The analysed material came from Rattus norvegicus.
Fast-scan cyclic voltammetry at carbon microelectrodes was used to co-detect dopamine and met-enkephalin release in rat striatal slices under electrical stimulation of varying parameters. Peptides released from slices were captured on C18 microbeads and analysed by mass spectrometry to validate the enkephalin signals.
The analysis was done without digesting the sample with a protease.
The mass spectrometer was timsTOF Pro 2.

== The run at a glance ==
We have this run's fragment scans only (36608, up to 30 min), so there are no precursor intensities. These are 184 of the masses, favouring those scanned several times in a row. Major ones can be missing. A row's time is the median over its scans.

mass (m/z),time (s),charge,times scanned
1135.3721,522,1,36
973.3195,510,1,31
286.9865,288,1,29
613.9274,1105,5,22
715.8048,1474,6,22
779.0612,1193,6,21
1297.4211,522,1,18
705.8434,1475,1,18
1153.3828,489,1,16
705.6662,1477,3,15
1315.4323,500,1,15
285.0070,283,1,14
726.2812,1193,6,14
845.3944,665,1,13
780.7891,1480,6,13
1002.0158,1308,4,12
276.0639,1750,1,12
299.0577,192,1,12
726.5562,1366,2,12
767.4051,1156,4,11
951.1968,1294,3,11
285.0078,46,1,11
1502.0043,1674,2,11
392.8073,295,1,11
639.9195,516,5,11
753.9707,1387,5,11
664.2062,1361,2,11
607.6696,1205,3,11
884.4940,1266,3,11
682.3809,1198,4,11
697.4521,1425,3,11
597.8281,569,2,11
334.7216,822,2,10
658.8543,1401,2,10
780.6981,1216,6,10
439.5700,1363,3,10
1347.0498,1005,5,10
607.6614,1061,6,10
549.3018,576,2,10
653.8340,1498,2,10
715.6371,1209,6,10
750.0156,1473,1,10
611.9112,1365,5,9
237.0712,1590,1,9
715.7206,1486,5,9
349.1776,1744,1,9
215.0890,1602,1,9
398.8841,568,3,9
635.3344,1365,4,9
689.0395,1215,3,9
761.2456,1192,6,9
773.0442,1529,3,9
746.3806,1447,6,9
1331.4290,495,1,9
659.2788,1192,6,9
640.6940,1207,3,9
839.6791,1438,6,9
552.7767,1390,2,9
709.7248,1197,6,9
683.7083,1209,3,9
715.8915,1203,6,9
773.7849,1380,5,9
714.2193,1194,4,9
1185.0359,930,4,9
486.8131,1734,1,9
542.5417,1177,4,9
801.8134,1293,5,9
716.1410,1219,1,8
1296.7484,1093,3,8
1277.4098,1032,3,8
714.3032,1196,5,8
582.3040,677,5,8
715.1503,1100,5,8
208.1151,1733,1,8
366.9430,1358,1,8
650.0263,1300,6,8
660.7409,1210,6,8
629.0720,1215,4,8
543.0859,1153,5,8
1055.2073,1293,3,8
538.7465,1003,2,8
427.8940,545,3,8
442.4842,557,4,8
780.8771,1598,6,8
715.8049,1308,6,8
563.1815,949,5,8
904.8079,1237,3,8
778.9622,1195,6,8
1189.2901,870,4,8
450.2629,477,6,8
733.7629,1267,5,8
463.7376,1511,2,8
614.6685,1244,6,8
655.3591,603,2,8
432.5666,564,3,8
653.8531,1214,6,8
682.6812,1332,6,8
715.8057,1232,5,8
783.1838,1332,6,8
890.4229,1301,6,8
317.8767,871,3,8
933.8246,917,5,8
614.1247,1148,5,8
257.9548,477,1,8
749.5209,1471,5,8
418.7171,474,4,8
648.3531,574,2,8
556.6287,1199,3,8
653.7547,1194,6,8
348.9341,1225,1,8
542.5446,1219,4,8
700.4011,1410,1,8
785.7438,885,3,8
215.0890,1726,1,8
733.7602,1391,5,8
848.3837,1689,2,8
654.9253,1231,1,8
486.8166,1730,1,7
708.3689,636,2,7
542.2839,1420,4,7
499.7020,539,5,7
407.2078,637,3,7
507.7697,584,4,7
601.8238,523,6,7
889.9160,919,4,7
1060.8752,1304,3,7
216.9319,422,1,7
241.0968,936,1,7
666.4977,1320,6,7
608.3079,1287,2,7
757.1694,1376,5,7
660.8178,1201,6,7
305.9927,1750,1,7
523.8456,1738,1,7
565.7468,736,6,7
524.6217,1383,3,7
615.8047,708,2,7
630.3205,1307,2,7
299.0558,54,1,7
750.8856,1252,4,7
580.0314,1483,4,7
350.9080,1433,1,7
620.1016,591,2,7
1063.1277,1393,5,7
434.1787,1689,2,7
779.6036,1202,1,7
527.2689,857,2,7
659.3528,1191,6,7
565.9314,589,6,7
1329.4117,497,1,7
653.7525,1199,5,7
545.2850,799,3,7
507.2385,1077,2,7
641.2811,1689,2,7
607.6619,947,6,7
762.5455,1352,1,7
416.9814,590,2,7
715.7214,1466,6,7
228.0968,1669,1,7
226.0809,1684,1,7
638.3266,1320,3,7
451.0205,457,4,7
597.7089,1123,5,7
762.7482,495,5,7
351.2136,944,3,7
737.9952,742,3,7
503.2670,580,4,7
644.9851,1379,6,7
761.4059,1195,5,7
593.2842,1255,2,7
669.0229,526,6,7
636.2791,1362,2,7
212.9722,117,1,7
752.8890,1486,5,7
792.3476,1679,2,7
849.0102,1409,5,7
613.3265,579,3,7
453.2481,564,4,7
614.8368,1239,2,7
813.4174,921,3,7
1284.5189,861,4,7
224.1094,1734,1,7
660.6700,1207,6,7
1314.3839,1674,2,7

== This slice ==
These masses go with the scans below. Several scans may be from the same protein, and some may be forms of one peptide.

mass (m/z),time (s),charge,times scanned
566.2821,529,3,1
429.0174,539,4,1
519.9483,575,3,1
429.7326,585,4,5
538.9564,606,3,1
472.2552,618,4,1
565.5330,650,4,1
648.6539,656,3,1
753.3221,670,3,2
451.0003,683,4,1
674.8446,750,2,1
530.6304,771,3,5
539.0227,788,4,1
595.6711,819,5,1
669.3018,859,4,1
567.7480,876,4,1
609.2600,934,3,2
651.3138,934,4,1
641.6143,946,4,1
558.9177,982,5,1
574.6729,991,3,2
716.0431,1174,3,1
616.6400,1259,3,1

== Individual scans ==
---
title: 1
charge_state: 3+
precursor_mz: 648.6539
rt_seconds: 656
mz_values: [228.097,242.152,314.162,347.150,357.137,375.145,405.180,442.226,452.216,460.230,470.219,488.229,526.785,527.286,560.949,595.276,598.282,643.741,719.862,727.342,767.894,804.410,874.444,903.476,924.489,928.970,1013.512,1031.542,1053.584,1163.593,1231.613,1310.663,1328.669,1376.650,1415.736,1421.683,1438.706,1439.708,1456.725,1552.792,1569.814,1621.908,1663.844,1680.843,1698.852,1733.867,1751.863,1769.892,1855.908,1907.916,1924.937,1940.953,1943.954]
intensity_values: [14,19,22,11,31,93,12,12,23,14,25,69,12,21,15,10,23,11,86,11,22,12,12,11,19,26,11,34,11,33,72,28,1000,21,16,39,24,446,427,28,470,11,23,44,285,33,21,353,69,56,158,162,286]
Possible sequences:
  SSAEIQPAEQVRKDKEE: firm
Peak assignments:
m/z 804.410: y6+
m/z 903.476: y7+
m/z 1031.542: y8+
m/z 1231.613: y10+
m/z 1328.669: y11+
m/z 1456.725: y12+
m/z 1569.814: y13+
m/z 1698.852: y14+
m/z 1769.892: y15+
m/z 928.970: y16++
m/z 375.145: b4+
m/z 488.229: b5+
m/z 1013.512: y8-H2O+
m/z 1310.663: y11-H2O+
m/z 1438.706: y12-H2O+
m/z 1439.708: y12-NH3+
m/z 719.862: y12-H2O++
m/z 1552.792: y13-NH3+
m/z 1680.843: y14-H2O+
m/z 1751.863: y15-H2O+
m/z 228.097: b3-H2O+
m/z 357.137: b4-H2O+
m/z 470.219: b5-H2O+
m/z 598.282: b6-H2O+
m/z 347.150: a4+
m/z 460.230: a5+
m/z 1943.954: prec+
m/z 242.152: int. IQ
m/z 442.226: int. AEIQ

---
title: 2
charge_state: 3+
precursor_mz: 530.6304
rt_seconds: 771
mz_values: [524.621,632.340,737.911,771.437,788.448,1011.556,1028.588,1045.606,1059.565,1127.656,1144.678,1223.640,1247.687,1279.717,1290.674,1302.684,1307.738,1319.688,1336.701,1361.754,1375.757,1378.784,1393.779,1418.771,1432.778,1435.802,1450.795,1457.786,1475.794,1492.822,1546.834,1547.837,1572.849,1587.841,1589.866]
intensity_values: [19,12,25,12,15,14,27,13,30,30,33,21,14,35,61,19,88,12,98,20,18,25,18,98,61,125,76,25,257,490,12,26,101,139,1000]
Possible sequences:
  PGGAYVTRSSAVRLR: firm
Peak assignments:
m/z 1045.606: y9+
m/z 1144.678: y10+
m/z 1307.738: y11+
m/z 1378.784: y12+
m/z 1435.802: y13+
m/z 1492.822: y14+
m/z 1302.684: b13+
m/z 771.437: y7-NH3+
m/z 1028.588: y9-NH3+
m/z 1127.656: y10-NH3+
m/z 1361.754: y12-NH3+
m/z 1418.771: y13-NH3+
m/z 1475.794: y14-NH3+
m/z 737.911: y14-H2O++
m/z 524.621: prec-H2O+++
m/z 1589.866: prec+

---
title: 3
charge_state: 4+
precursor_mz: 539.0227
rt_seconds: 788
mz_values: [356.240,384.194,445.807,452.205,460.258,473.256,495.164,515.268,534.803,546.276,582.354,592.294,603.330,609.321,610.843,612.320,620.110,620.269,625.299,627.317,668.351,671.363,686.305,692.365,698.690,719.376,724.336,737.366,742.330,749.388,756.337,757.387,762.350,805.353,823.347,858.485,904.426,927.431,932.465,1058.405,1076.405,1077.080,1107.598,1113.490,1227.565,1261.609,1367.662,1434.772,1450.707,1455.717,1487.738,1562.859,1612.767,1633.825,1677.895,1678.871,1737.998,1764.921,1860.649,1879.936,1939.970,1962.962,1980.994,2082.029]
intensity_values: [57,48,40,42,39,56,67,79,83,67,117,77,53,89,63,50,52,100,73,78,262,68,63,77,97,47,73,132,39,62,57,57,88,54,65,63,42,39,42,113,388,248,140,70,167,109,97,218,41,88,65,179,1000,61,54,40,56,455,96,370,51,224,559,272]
Possible sequences:
  ATTDSDKVDLSIARGHRPVD: firm
Peak assignments:
m/z 1107.598: y10+
m/z 610.843: y11++
m/z 668.351: y12++
m/z 1434.772: y13+
m/z 1562.859: y14+
m/z 1677.895: y15+
m/z 1764.921: y16+
m/z 1879.936: y17+
m/z 627.317: y17+++
m/z 1980.994: y18+
m/z 2082.029: y19+
m/z 737.366: b14++
m/z 1962.962: y18-H2O+
m/z 1455.717: b14-H2O+
m/z 757.387: b15-NH3++
m/z 1678.871: y15+ isotope

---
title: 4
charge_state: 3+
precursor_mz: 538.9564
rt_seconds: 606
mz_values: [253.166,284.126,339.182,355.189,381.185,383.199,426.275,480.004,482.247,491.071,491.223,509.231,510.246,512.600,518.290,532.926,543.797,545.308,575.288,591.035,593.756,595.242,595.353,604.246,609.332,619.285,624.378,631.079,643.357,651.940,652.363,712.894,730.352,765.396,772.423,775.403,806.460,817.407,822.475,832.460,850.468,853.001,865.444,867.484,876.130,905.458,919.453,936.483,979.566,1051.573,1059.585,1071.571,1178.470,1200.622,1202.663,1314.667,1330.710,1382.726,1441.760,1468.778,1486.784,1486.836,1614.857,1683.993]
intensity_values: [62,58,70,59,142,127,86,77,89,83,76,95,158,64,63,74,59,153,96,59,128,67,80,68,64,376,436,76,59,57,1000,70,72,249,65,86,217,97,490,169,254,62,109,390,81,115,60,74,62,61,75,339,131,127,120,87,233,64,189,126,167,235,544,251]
Possible sequences:
  GVLRPEPTKQQPHQ: good
Peak assignments:
m/z 284.126: y2+
m/z 381.185: y3+
m/z 509.231: y4+
m/z 765.396: y6+
m/z 383.199: y6++
m/z 482.247: y8++
m/z 426.275: b4+
m/z 652.363: b6+
m/z 850.468: b8+
m/z 1468.778: b13+
m/z 491.223: y4-H2O+
m/z 1441.760: y12-NH3+
m/z 253.166: b5-H2O++
m/z 832.460: b8-H2O+
m/z 545.308: b10-NH3++
m/z 609.332: b11-NH3++
m/z 1314.667: b12-NH3+
m/z 624.378: a6+
m/z 822.475: a8+
m/z 1614.857: prec+

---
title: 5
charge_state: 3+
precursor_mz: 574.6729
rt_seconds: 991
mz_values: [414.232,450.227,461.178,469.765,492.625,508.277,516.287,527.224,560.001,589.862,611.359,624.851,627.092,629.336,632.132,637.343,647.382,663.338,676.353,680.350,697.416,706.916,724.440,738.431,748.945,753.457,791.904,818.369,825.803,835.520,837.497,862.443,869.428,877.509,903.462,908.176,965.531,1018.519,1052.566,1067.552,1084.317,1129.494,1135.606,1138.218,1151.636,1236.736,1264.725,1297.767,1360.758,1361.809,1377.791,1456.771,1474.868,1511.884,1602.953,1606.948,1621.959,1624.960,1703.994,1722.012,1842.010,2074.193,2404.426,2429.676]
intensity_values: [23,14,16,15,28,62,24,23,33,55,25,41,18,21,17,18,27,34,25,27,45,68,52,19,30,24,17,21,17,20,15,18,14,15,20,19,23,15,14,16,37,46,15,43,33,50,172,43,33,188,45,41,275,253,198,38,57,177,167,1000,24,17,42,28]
Possible sequences:
  PLVDTHSKRTLLIKT: firm
Peak assignments:
m/z 1297.767: y11+
m/z 706.916: y12++
m/z 1511.884: y13+
m/z 1624.960: y14+
m/z 663.338: b6+
m/z 1135.606: b10+
m/z 624.851: b11++
m/z 1361.809: b12+
m/z 1474.868: b13+
m/z 1602.953: b14+
m/z 589.862: y10-H2O++
m/z 1606.948: y14-H2O+
m/z 508.277: b5-H2O+
m/z 1722.012: prec+

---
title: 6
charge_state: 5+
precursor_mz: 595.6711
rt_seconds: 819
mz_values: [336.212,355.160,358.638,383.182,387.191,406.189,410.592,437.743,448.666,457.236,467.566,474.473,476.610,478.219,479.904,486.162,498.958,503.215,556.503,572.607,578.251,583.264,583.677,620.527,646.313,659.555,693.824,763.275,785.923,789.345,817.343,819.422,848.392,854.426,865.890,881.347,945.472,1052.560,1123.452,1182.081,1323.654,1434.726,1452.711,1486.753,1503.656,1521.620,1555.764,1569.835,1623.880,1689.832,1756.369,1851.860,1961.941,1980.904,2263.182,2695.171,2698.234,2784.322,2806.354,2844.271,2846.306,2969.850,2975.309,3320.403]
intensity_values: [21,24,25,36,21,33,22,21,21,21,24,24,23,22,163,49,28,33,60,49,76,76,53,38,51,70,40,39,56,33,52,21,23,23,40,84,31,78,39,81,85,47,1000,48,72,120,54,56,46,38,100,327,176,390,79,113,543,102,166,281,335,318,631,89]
Possible sequences:
  (ac)-SFGRDM(ox)ELEHFDERDKAQRYSRGS: good
Peak assignments:
m/z 406.189: y4+
m/z 1052.560: y9+
m/z 1323.654: y11+
m/z 1452.711: y12+
m/z 1851.860: y15+
m/z 1980.904: y16+
m/z 2698.234: y22+
m/z 881.347: b7+
m/z 1123.452: b9+
m/z 1434.726: y12-H2O+
m/z 817.343: b13-H2O++

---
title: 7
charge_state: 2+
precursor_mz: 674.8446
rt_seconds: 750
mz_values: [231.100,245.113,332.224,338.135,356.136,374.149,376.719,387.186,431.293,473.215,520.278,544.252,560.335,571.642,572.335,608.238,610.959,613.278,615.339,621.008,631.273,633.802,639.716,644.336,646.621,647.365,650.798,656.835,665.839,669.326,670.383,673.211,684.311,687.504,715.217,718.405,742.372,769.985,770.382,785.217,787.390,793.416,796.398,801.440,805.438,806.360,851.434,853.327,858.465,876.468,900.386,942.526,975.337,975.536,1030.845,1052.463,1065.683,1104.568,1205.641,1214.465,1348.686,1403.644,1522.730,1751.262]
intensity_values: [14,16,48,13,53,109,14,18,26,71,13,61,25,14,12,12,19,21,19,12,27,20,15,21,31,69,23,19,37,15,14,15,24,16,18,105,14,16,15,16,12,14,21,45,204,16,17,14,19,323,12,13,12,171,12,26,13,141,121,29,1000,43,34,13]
Possible sequences:
  (ac)-TTEVASASEVKKG: firm
Peak assignments:
m/z 332.224: y3+
m/z 431.293: y4+
m/z 560.335: y5+
m/z 647.365: y6+
m/z 718.405: y7+
m/z 805.438: y8+
m/z 876.468: y9+
m/z 975.536: y10+
m/z 1104.568: y11+
m/z 1205.641: y12+
m/z 245.113: b2+
m/z 374.149: b3+
m/z 473.215: b4+
m/z 544.252: b5+
m/z 631.273: b6+
m/z 858.465: y9-H2O+
m/z 356.136: b3-H2O+
m/z 613.278: b6-H2O+
m/z 684.311: b7-H2O+
m/z 900.386: b9-H2O+
m/z 665.839: prec-H2O++
m/z 1348.686: prec+
m/z 387.186: int. EVAS

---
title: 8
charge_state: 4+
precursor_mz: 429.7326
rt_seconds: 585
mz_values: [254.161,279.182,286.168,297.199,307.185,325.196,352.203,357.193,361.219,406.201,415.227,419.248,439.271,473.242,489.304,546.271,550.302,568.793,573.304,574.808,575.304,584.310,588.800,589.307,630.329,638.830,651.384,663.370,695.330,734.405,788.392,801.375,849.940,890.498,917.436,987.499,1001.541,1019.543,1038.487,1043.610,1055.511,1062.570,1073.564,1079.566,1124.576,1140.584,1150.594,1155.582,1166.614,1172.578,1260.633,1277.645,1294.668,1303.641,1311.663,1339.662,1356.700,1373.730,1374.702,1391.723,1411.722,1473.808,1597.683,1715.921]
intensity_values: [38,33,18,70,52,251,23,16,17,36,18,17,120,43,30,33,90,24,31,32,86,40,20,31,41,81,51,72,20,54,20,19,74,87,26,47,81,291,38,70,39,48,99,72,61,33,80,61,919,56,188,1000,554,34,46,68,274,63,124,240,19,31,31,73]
Possible sequences:
  RPAPQFERASSKRVS: firm
Peak assignments:
m/z 361.219: y3+
m/z 489.304: y4+
m/z 663.370: y6+
m/z 734.405: y7+
m/z 890.498: y8+
m/z 1019.543: y9+
m/z 1166.614: y10+
m/z 1294.668: y11+
m/z 1391.723: y12+
m/z 254.161: b2+
m/z 325.196: b3+
m/z 550.302: b5+
m/z 1140.584: b10+
m/z 1001.541: y9-H2O+
m/z 574.808: y10-H2O++
m/z 575.304: y10-NH3++
m/z 1277.645: y11-NH3+
m/z 638.830: y11-H2O++
m/z 1373.730: y12-H2O+
m/z 1374.702: y12-NH3+
m/z 307.185: b3-H2O+
m/z 297.199: a3+
m/z 1715.921: prec+

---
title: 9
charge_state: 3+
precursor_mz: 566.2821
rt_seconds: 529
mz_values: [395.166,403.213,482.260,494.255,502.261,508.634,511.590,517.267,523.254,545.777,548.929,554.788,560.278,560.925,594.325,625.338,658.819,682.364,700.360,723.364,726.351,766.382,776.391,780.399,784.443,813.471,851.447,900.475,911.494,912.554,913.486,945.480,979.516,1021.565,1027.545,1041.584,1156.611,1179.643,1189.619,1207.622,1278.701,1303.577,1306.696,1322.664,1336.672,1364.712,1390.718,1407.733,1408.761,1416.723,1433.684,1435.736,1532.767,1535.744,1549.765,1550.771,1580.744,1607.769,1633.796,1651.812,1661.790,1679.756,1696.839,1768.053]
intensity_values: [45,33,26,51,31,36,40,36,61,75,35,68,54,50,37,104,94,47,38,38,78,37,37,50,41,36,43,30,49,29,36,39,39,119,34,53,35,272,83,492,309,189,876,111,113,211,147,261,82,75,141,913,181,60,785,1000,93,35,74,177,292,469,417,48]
Possible sequences:
  ADAHKEKAKEVVENE: firm
Peak assignments:
m/z 395.166: b4+
m/z 523.254: b5+
m/z 780.399: b7+
m/z 851.447: b8+
m/z 979.516: b9+
m/z 554.788: b10++
m/z 1207.622: b11+
m/z 1306.696: b12+
m/z 1435.736: b13+
m/z 1549.765: b14+
m/z 1027.545: y9-H2O+
m/z 1156.611: y10-H2O+
m/z 1607.769: y14-H2O+
m/z 545.777: b10-H2O++
m/z 1189.619: b11-H2O+
m/z 1532.767: b14-NH3+
m/z 766.382: b14-H2O++
m/z 1179.643: a11+
m/z 1278.701: a12+
m/z 1407.733: a13+
m/z 560.278: prec-H2O+++
m/z 1696.839: prec+
m/z 1550.771: b14+ isotope

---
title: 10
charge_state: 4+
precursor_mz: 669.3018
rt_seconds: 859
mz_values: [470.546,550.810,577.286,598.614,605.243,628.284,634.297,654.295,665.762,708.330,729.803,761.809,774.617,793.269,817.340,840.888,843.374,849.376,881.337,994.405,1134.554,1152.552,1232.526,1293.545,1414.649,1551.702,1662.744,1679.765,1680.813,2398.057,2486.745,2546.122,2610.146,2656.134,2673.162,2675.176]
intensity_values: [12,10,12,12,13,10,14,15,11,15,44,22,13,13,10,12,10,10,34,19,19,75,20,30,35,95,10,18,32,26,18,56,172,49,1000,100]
Against scan 6, the neutral mass is about 300.14 Da lighter. Shared peaks include that scan's b7+. Shifted by that mass: scan 6's y12+ to 1152.552 (y9+ here), y15+ to 1551.702 (y12+ here), y22+ to 2398.057 (y19+ here).
Possible sequences:
  (ac)-SFGRDM(ox)ELEHFDERDKAQRYS: good
Peak assignments:
m/z 1152.552: y9+
m/z 634.297: y10++
m/z 1414.649: y11+
m/z 1551.702: y12+
m/z 840.888: y13++
m/z 598.614: y14+++
m/z 2398.057: y19+
m/z 881.337: b7+
m/z 994.405: b8+
m/z 761.809: b12++
m/z 1134.554: y9-H2O+
m/z 1662.744: y13-H2O+
m/z 817.340: b13-H2O++

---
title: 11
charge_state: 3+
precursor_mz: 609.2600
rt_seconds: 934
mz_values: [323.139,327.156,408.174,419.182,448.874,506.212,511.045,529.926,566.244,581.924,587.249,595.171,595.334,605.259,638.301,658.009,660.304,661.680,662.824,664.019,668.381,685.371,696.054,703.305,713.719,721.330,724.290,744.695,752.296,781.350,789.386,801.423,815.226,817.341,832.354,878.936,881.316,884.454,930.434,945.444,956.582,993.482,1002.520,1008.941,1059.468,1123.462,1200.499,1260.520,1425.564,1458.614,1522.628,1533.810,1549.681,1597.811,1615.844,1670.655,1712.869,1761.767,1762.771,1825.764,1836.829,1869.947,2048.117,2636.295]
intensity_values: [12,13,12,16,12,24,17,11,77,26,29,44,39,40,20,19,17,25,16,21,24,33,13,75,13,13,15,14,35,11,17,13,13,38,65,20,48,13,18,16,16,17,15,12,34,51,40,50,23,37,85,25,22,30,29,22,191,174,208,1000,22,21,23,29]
Relative to scan 6, this peptide measures about 1148.56 Da lighter. The peaks in common include scan 6's b9+. Shifted by that mass: that scan's y15+ to 703.305 (y5+ here), y16+ to 832.354 (y6+ here), y22+ to 1549.681 (y12+ here).
Possible sequences:
  (ac)-SFGRDM(ox)ELEHFDER: firm
Peak assignments:
m/z 419.182: y3+
m/z 566.244: y4+
m/z 703.305: y5+
m/z 832.354: y6+
m/z 945.444: y7+
m/z 1549.681: y12+
m/z 605.259: b5+
m/z 752.296: b6+
m/z 881.316: b7+
m/z 1123.462: b9+
m/z 1260.520: b10+
m/z 1522.628: b12+
m/z 408.174: y6-NH3++
m/z 587.249: b5-H2O+
m/z 930.434: b8-CH4SO+
m/z 1059.468: b9-CH4SO+
m/z 1458.614: b12-CH4SO+
m/z 817.341: b13-H2O++
m/z 1825.764: prec+

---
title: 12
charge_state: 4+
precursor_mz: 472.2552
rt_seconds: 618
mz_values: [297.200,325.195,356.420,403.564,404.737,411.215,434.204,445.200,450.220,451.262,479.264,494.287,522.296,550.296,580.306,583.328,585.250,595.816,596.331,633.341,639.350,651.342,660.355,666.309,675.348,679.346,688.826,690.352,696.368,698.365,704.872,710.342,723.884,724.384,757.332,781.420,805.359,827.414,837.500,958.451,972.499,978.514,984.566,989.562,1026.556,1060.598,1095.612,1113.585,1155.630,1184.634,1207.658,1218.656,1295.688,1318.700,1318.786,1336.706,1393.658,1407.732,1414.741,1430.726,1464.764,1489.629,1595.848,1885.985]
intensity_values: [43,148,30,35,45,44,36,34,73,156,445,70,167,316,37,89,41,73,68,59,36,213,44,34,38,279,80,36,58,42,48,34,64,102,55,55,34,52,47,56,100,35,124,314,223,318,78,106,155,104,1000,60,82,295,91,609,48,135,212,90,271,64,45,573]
Possible sequences:
  RPAPGAEFAPNKRRRY: firm
Peak assignments:
m/z 494.287: y3+
m/z 989.562: y7+
m/z 1060.598: y8+
m/z 1207.658: y9+
m/z 1336.706: y10+
m/z 1407.732: y11+
m/z 1464.764: y12+
m/z 781.420: y13++
m/z 325.195: b3+
m/z 479.264: b5+
m/z 550.296: b6+
m/z 679.346: b7+
m/z 633.341: y4-NH3+
m/z 522.296: y8-NH3++
m/z 595.816: y9-NH3++
m/z 1318.700: y10-H2O+
m/z 660.355: y10-NH3++
m/z 723.884: y12-H2O++
m/z 724.384: y12-NH3++
m/z 297.200: a3+
m/z 651.342: a7+
m/z 1885.985: prec+
m/z 445.200: int. EFAP

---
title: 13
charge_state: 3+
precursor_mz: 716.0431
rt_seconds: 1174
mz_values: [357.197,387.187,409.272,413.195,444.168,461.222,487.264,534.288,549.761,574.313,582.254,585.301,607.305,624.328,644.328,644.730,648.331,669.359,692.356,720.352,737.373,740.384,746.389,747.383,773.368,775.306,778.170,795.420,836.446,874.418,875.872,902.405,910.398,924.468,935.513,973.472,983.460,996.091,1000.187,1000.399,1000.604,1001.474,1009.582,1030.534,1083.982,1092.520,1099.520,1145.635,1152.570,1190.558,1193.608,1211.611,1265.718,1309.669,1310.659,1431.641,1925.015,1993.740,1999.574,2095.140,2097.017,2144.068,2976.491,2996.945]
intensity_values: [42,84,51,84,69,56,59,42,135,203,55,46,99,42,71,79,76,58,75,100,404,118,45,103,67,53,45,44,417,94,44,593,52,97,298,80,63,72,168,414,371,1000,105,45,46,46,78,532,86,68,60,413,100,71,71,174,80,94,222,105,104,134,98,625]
Possible sequences:
  KVASEEEEVPLVVYLKENA: firm
Peak assignments:
m/z 461.222: y4+
m/z 574.313: y5+
m/z 737.373: y6+
m/z 836.446: y7+
m/z 935.513: y8+
m/z 1145.635: y10+
m/z 924.468: y16++
m/z 644.328: b6+
m/z 773.368: b7+
m/z 387.187: b7++
m/z 902.405: b8+
m/z 1001.474: b9+
m/z 549.761: b10++
m/z 1211.611: b11+
m/z 1310.659: b12+
m/z 720.352: y6-NH3+
m/z 983.460: b9-H2O+
m/z 1193.608: b11-H2O+
m/z 1925.015: b17-H2O+
m/z 874.418: a8+
m/z 973.472: a9+
m/z 409.272: int. VPLV
m/z 534.288: int. YLKE

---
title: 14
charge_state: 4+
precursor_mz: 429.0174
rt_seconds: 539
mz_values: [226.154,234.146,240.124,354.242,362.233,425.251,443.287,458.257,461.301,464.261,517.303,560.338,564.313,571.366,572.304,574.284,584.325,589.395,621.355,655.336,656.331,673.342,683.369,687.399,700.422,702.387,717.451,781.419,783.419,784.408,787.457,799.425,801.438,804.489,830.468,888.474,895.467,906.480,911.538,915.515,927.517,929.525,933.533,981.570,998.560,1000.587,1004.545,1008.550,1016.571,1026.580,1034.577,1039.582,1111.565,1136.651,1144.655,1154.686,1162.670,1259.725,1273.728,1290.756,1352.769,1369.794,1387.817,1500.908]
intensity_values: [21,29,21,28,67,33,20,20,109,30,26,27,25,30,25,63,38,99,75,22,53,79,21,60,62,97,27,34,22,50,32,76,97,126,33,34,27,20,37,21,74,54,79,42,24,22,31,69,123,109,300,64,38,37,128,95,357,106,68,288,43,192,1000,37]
Possible sequences:
  VLLPKKTESQKVKSK: firm
Peak assignments:
m/z 234.146: y2+
m/z 362.233: y3+
m/z 461.301: y4+
m/z 589.395: y5+
m/z 717.451: y6+
m/z 804.489: y7+
m/z 933.533: y8+
m/z 1034.577: y9+
m/z 1162.670: y10+
m/z 1290.756: y11+
m/z 1387.817: y12+
m/z 1500.908: y13+
m/z 443.287: y4-H2O+
m/z 700.422: y6-NH3+
m/z 787.457: y7-NH3+
m/z 915.515: y8-H2O+
m/z 458.257: y8-H2O++
m/z 1016.571: y9-H2O+
m/z 1144.655: y10-H2O+
m/z 1273.728: y11-NH3+
m/z 1369.794: y12-H2O+
m/z 226.154: int. PK
m/z 354.242: int. PKK

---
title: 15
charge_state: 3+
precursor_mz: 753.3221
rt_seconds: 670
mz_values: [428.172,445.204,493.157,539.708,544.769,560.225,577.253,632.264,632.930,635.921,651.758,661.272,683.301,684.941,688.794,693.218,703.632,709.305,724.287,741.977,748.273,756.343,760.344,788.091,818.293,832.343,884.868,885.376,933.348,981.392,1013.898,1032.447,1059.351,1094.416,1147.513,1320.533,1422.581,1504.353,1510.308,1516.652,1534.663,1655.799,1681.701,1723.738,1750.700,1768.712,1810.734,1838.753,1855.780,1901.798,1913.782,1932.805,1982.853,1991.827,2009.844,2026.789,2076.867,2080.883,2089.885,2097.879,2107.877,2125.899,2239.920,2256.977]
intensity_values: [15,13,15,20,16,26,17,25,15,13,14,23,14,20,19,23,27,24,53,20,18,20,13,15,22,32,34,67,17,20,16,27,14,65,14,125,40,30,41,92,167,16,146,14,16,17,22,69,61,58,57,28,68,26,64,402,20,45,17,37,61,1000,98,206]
Possible sequences:
  SHPQKDDGDNPETIM(ox)SSGNVN: good
Peak assignments:
m/z 577.253: y6+
m/z 724.287: y7+
m/z 1320.533: b12+
m/z 1534.663: b14+
m/z 1681.701: b15+
m/z 1768.712: b16+
m/z 884.868: b16++
m/z 1855.780: b17+
m/z 2026.789: b19+
m/z 1013.898: b19++
m/z 2125.899: b20+
m/z 560.225: y6-NH3+
m/z 651.758: b12-H2O++
m/z 1516.652: b14-H2O+
m/z 832.343: b15-H2O++
m/z 1750.700: b16-H2O+
m/z 1838.753: b17-NH3+
m/z 2107.877: b20-H2O+
m/z 2097.879: a20+
m/z 885.376: b16++ isotope

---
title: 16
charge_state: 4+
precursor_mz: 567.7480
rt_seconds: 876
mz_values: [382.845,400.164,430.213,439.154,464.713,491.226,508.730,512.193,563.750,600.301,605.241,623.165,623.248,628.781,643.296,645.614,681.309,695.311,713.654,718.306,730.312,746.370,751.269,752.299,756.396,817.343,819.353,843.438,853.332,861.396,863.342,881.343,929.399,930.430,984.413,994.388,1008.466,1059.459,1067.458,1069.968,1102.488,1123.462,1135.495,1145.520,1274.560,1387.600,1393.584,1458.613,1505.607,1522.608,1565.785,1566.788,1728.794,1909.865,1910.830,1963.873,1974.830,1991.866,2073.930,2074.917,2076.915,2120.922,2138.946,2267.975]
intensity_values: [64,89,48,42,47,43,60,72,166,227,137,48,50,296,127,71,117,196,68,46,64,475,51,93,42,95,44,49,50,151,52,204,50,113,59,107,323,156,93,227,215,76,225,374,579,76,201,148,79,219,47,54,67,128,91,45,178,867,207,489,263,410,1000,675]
Relative to scan 11, this peptide measures about 442.20 Da heavier. Shared peaks include that scan's b6+, b9+ and b12+. Shifted by that mass: scan 11's y3+ to 861.396 (y7+ here), y4+ to 1008.466 (y8+ here), y5+ to 1145.520 (y9+ here), y6+ to 1274.560 (y10+ here), y12+ to 1991.866 (y16+ here).
Possible sequences:
  (ac)-SFGRDM(ox)ELEHFDERDKAQ: firm
Peak assignments:
m/z 746.370: y6+
m/z 861.396: y7+
m/z 1008.466: y8+
m/z 1145.520: y9+
m/z 1274.560: y10+
m/z 645.614: y15+++
m/z 1991.866: y16+
m/z 2138.946: y17+
m/z 1069.968: y17++
m/z 713.654: y17+++
m/z 752.299: b6+
m/z 881.343: b7+
m/z 1123.462: b9+
m/z 1522.608: b12+
m/z 600.301: y5-NH3+
m/z 628.781: y10-H2O++
m/z 1974.830: y16-NH3+
m/z 2074.917: y17-CH4SO+
m/z 2120.922: y17-H2O+
m/z 817.343: b7-CH4SO+
m/z 930.430: b8-CH4SO+
m/z 1059.459: b9-CH4SO+
m/z 1458.613: b12-CH4SO+
m/z 853.332: a7+
m/z 2267.975: prec+

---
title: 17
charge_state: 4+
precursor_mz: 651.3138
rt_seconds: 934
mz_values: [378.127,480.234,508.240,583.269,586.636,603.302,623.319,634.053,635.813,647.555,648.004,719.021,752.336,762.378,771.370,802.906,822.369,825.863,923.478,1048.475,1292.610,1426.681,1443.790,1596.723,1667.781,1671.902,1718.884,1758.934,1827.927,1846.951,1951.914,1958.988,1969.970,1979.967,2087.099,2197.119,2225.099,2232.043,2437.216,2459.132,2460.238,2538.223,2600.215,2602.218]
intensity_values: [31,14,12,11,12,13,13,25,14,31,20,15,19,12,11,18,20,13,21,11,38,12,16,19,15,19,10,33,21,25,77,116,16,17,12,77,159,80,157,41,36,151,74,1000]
Possible sequences:
  AALDHDQALAQAIREAREQHPDM(ox): good
Peak assignments:
m/z 378.127: y3+
m/z 1596.723: y13+
m/z 1667.781: y14+
m/z 1979.967: y17+
m/z 2232.043: y19+
m/z 2460.238: y21+
m/z 508.240: b5+
m/z 822.369: b8+
m/z 603.302: b12++
m/z 2225.099: b20+
m/z 2437.216: b22+
m/z 825.863: y14-NH3++
m/z 2197.119: a20+
m/z 2602.218: prec+

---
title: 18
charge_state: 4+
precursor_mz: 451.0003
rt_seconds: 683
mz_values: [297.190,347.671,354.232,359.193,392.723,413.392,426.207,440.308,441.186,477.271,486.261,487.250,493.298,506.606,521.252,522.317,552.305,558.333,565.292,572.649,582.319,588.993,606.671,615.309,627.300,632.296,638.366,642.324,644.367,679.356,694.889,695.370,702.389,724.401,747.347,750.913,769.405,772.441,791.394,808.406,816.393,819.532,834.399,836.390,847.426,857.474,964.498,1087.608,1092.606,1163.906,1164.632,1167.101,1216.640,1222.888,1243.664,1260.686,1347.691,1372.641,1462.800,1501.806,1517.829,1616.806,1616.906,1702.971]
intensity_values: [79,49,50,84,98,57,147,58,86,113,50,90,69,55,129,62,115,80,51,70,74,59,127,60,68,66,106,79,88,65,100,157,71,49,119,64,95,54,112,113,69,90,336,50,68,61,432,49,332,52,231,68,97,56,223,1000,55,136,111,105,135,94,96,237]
Possible sequences:
  SPVKEPAKISSRATSSR: firm
Peak assignments:
m/z 521.252: y5+
m/z 426.207: y8++
m/z 964.498: y9+
m/z 1092.606: y10+
m/z 582.319: y11++
m/z 1260.686: y12+
m/z 695.370: y13++
m/z 1517.829: y14+
m/z 506.606: y14+++
m/z 1616.906: y15+
m/z 857.474: y16++
m/z 638.366: b6+
m/z 747.347: y7-NH3+
m/z 834.399: y8-NH3+
m/z 1243.664: y12-NH3+
m/z 750.913: y14-NH3++
m/z 297.190: int. PAK

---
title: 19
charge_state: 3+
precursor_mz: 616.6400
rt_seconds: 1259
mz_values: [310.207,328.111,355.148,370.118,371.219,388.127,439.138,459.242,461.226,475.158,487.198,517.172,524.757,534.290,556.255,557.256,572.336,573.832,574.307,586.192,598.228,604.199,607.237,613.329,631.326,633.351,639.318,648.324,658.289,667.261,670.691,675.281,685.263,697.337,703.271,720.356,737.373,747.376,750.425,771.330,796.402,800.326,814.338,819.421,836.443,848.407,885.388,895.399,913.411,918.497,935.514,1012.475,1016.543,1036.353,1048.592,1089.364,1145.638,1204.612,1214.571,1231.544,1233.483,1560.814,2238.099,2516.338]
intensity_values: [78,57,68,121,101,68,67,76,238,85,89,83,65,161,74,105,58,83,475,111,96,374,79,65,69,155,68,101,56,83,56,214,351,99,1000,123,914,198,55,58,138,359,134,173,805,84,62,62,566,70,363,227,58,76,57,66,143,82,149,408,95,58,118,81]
Against scan 13, this peptide measures about 298.21 Da lighter. The peaks in common include that scan's y4+, y5+, y6+, y7+, y8+ and y10+. Moved by the same mass: that scan's b7+ to 475.158 (b4+ here), b8+ to 604.199 (b5+ here), b9+ to 703.271 (b6+ here), b11+ to 913.411 (b8+ here).
Possible sequences:
  SEEEEVPLVVYLKENA: firm
Peak assignments:
m/z 461.226: y4+
m/z 574.307: y5+
m/z 737.373: y6+
m/z 836.443: y7+
m/z 935.514: y8+
m/z 1048.592: y9+
m/z 1145.638: y10+
m/z 475.158: b4+
m/z 604.199: b5+
m/z 703.271: b6+
m/z 800.326: b7+
m/z 913.411: b8+
m/z 1012.475: b9+
m/z 720.356: y6-NH3+
m/z 819.421: y7-NH3+
m/z 918.497: y8-NH3+
m/z 459.242: y8-H2O++
m/z 328.111: b3-H2O+
m/z 586.192: b5-H2O+
m/z 685.263: b6-H2O+
m/z 895.399: b8-H2O+
m/z 675.281: a6+
m/z 310.207: int. VPL
m/z 370.118: int. EEE-H2O
m/z 371.219: int. LKE
m/z 388.127: int. EEE
m/z 487.198: int. EEEV
m/z 517.172: int. EEEE
m/z 534.290: int. YLKE
m/z 572.336: int. PLVVY

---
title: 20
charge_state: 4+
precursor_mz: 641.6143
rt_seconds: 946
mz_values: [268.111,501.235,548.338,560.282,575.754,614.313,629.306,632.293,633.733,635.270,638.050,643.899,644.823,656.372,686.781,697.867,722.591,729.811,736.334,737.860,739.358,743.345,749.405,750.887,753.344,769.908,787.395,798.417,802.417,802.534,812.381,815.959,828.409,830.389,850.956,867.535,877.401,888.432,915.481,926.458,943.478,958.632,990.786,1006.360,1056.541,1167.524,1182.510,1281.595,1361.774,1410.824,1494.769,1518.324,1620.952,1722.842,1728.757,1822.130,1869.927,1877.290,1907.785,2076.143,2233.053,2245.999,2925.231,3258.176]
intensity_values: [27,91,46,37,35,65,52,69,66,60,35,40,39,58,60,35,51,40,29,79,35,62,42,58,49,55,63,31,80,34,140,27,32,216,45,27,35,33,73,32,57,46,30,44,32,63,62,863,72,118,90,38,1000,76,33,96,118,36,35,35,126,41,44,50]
Possible sequences:
  RETNLESLPLVDTHSKRTLLIK: good
Peak assignments:
m/z 958.632: y8+
m/z 548.338: y9++
m/z 656.372: y11++
m/z 1410.824: y12+
m/z 1620.952: y14+
m/z 867.535: y15++
m/z 501.235: b4+
m/z 614.313: b5+
m/z 743.345: b6+
m/z 830.389: b7+
m/z 943.478: b8+
m/z 812.381: b7-H2O+
m/z 926.458: b8-NH3+
m/z 915.481: a8+

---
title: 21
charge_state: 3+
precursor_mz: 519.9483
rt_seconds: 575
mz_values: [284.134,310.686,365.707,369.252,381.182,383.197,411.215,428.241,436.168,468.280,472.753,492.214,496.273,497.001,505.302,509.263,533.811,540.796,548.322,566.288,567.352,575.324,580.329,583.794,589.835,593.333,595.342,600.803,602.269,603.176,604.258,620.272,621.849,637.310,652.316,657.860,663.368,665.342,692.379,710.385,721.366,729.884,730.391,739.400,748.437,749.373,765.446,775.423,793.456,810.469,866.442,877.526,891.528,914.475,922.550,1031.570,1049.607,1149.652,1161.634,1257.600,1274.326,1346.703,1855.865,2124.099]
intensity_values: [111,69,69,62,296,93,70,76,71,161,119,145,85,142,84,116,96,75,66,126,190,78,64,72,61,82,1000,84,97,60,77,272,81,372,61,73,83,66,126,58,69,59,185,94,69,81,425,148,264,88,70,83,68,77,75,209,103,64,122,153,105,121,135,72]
Relative to scan 4, this peptide measures about 57.02 Da lighter. Shared peaks include that scan's y2+, y3+ and y6++. Moved by the same mass: that scan's b4+ to 369.252 (b3+ here), b6+ to 595.342 (b5+ here), b8+ to 793.456 (b7+ here).
Possible sequences:
  VLRPEPTKQQPHQ: firm
Peak assignments:
m/z 284.134: y2+
m/z 381.182: y3+
m/z 509.263: y4+
m/z 637.310: y5+
m/z 383.197: y6++
m/z 866.442: y7+
m/z 729.884: y12++
m/z 369.252: b3+
m/z 595.342: b5+
m/z 692.379: b6+
m/z 793.456: b7+
m/z 1049.607: b9+
m/z 492.214: y4-NH3+
m/z 620.272: y5-NH3+
m/z 721.366: y12-NH3++
m/z 775.423: b7-H2O+
m/z 1031.570: b9-H2O+
m/z 580.329: b10-H2O++
m/z 567.352: a5+
m/z 765.446: a7+

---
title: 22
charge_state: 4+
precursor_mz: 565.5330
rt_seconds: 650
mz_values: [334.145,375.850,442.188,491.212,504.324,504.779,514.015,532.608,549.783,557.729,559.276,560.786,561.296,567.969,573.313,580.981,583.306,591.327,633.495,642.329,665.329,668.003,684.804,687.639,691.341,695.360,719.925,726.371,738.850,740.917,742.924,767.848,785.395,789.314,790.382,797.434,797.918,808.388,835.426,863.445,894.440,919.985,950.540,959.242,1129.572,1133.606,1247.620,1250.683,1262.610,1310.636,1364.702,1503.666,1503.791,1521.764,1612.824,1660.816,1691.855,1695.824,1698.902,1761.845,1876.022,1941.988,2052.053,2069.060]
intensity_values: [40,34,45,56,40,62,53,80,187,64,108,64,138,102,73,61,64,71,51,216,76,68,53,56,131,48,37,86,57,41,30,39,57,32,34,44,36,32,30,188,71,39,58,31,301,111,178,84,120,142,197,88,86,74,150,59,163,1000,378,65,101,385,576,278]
Possible sequences:
  (ac)-M(ox)QSNKTFNLEKQNHTPRK: good
Peak assignments:
m/z 504.779: y8++
m/z 1250.683: y10+
m/z 1364.702: y11+
m/z 1612.824: y13+
m/z 580.981: y14+++
m/z 1941.988: y16+
m/z 863.445: y7-NH3+
m/z 560.786: y9-NH3++
m/z 797.918: y13-H2O++
m/z 2052.053: y17-H2O+

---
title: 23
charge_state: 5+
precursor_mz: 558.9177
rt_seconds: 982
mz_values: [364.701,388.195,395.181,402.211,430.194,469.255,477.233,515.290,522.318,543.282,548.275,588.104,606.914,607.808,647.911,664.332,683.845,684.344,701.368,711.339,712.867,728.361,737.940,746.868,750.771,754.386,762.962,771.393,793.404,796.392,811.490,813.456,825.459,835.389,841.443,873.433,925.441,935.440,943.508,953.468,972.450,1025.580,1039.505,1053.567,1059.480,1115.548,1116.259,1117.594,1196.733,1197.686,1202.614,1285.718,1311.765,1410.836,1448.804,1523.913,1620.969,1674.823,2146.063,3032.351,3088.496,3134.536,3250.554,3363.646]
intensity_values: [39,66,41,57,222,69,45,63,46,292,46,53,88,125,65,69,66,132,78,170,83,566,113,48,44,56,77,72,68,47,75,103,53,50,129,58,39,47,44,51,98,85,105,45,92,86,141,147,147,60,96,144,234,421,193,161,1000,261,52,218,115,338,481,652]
Against scan 20, the neutral mass is about 227.12 Da heavier. Shared peaks include scan 20's y12+ and y14+. Moved by the same mass: scan 20's b4+ to 728.361 (b6+ here), b5+ to 841.443 (b7+ here).
Possible sequences:
  NLRETNLESLPLVDTHSKRTLLIK: good
Peak assignments:
m/z 1196.733: y10+
m/z 1311.765: y11+
m/z 1410.836: y12+
m/z 1523.913: y13+
m/z 1620.969: y14+
m/z 728.361: b6+
m/z 841.443: b7+
m/z 711.339: b6-NH3+
m/z 953.468: b8-NH3+
m/z 477.233: b8-NH3++
m/z 1039.505: b9-H2O+
m/z 813.456: a7+

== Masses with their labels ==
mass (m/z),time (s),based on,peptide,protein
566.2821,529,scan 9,ADAHKEKAKEVVENE,Epb41l2
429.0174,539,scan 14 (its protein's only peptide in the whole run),VLLPKKTESQKVKSK,H2aj (rests on one peptide)
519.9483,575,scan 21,VLRPEPTKQQPHQ,Synpo
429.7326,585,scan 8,RPAPQFERASSKRVS,Epb41l2
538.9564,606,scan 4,GVLRPEPTKQQPHQ,Synpo
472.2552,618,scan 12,RPAPGAEFAPNKRRRY,Nono
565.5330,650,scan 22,(ac)-M(ox)QSNKTFNLEKQNHTPRK,Nono
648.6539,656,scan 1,SSAEIQPAEQVRKDKEE,Epb41l2
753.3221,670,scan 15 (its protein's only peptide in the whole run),SHPQKDDGDNPETIM(ox)SSGNVN,S1pr1 (rests on one peptide)
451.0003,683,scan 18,SPVKEPAKISSRATSSR,Synpo
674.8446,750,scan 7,(ac)-TTEVASASEVKKG,Epb41l2
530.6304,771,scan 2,PGGAYVTRSSAVRLR,Vim
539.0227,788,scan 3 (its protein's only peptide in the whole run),ATTDSDKVDLSIARGHRPVD,Fgb (rests on one peptide)
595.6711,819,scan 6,(ac)-SFGRDM(ox)ELEHFDERDKAQRYSRGS,RCG50095 (A6JVF0)
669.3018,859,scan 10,(ac)-SFGRDM(ox)ELEHFDERDKAQRYS,RCG50095 (A6JVF0)
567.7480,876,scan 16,(ac)-SFGRDM(ox)ELEHFDERDKAQ,RCG50095 (A6JVF0)
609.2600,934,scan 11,(ac)-SFGRDM(ox)ELEHFDER,RCG50095 (A6JVF0)
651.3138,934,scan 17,AALDHDQALAQAIREAREQHPDM(ox),Epb41l2
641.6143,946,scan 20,RETNLESLPLVDTHSKRTLLIK,Vim
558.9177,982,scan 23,NLRETNLESLPLVDTHSKRTLLIK,Vim
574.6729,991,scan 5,PLVDTHSKRTLLIKT,Vim
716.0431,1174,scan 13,KVASEEEEVPLVVYLKENA,Synpo
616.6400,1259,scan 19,SEEEEVPLVVYLKENA,Synpo

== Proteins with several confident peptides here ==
- Scans 1, 7, 8, 9 and 17: 5 peptides of Erythrocyte membrane protein band 4.1-like 2 (Epb41l2, A0A0G2K162). These scans cover residues 2-14, 20-34, 153-169, 529-543 and 1007-1029 of its 1048 residues.
- Scans 2, 5, 20 and 23: 4 peptides of Vimentin (Vim, P31000). These scans cover residues 57-71 and 422-446 of its 466 residues.
- Scans 4, 13, 18, 19 and 21: 5 peptides of Synaptopodin (Synpo, Q9Z327). These scans cover residues 255-273, 785-798 and 807-823 of its 931 residues.
- Scans 6, 10, 11 and 16: 4 peptides of RCG50095 (rCG_50095, A6JVF0). These scans cover residues 2-25 of its 270 residues.
- Scans 12 and 22: 2 peptides of Non-POU domain-containing octamer-binding protein (Nono, Q5FVM4). These scans cover residues 1-18 and 461-476 of its 476 residues.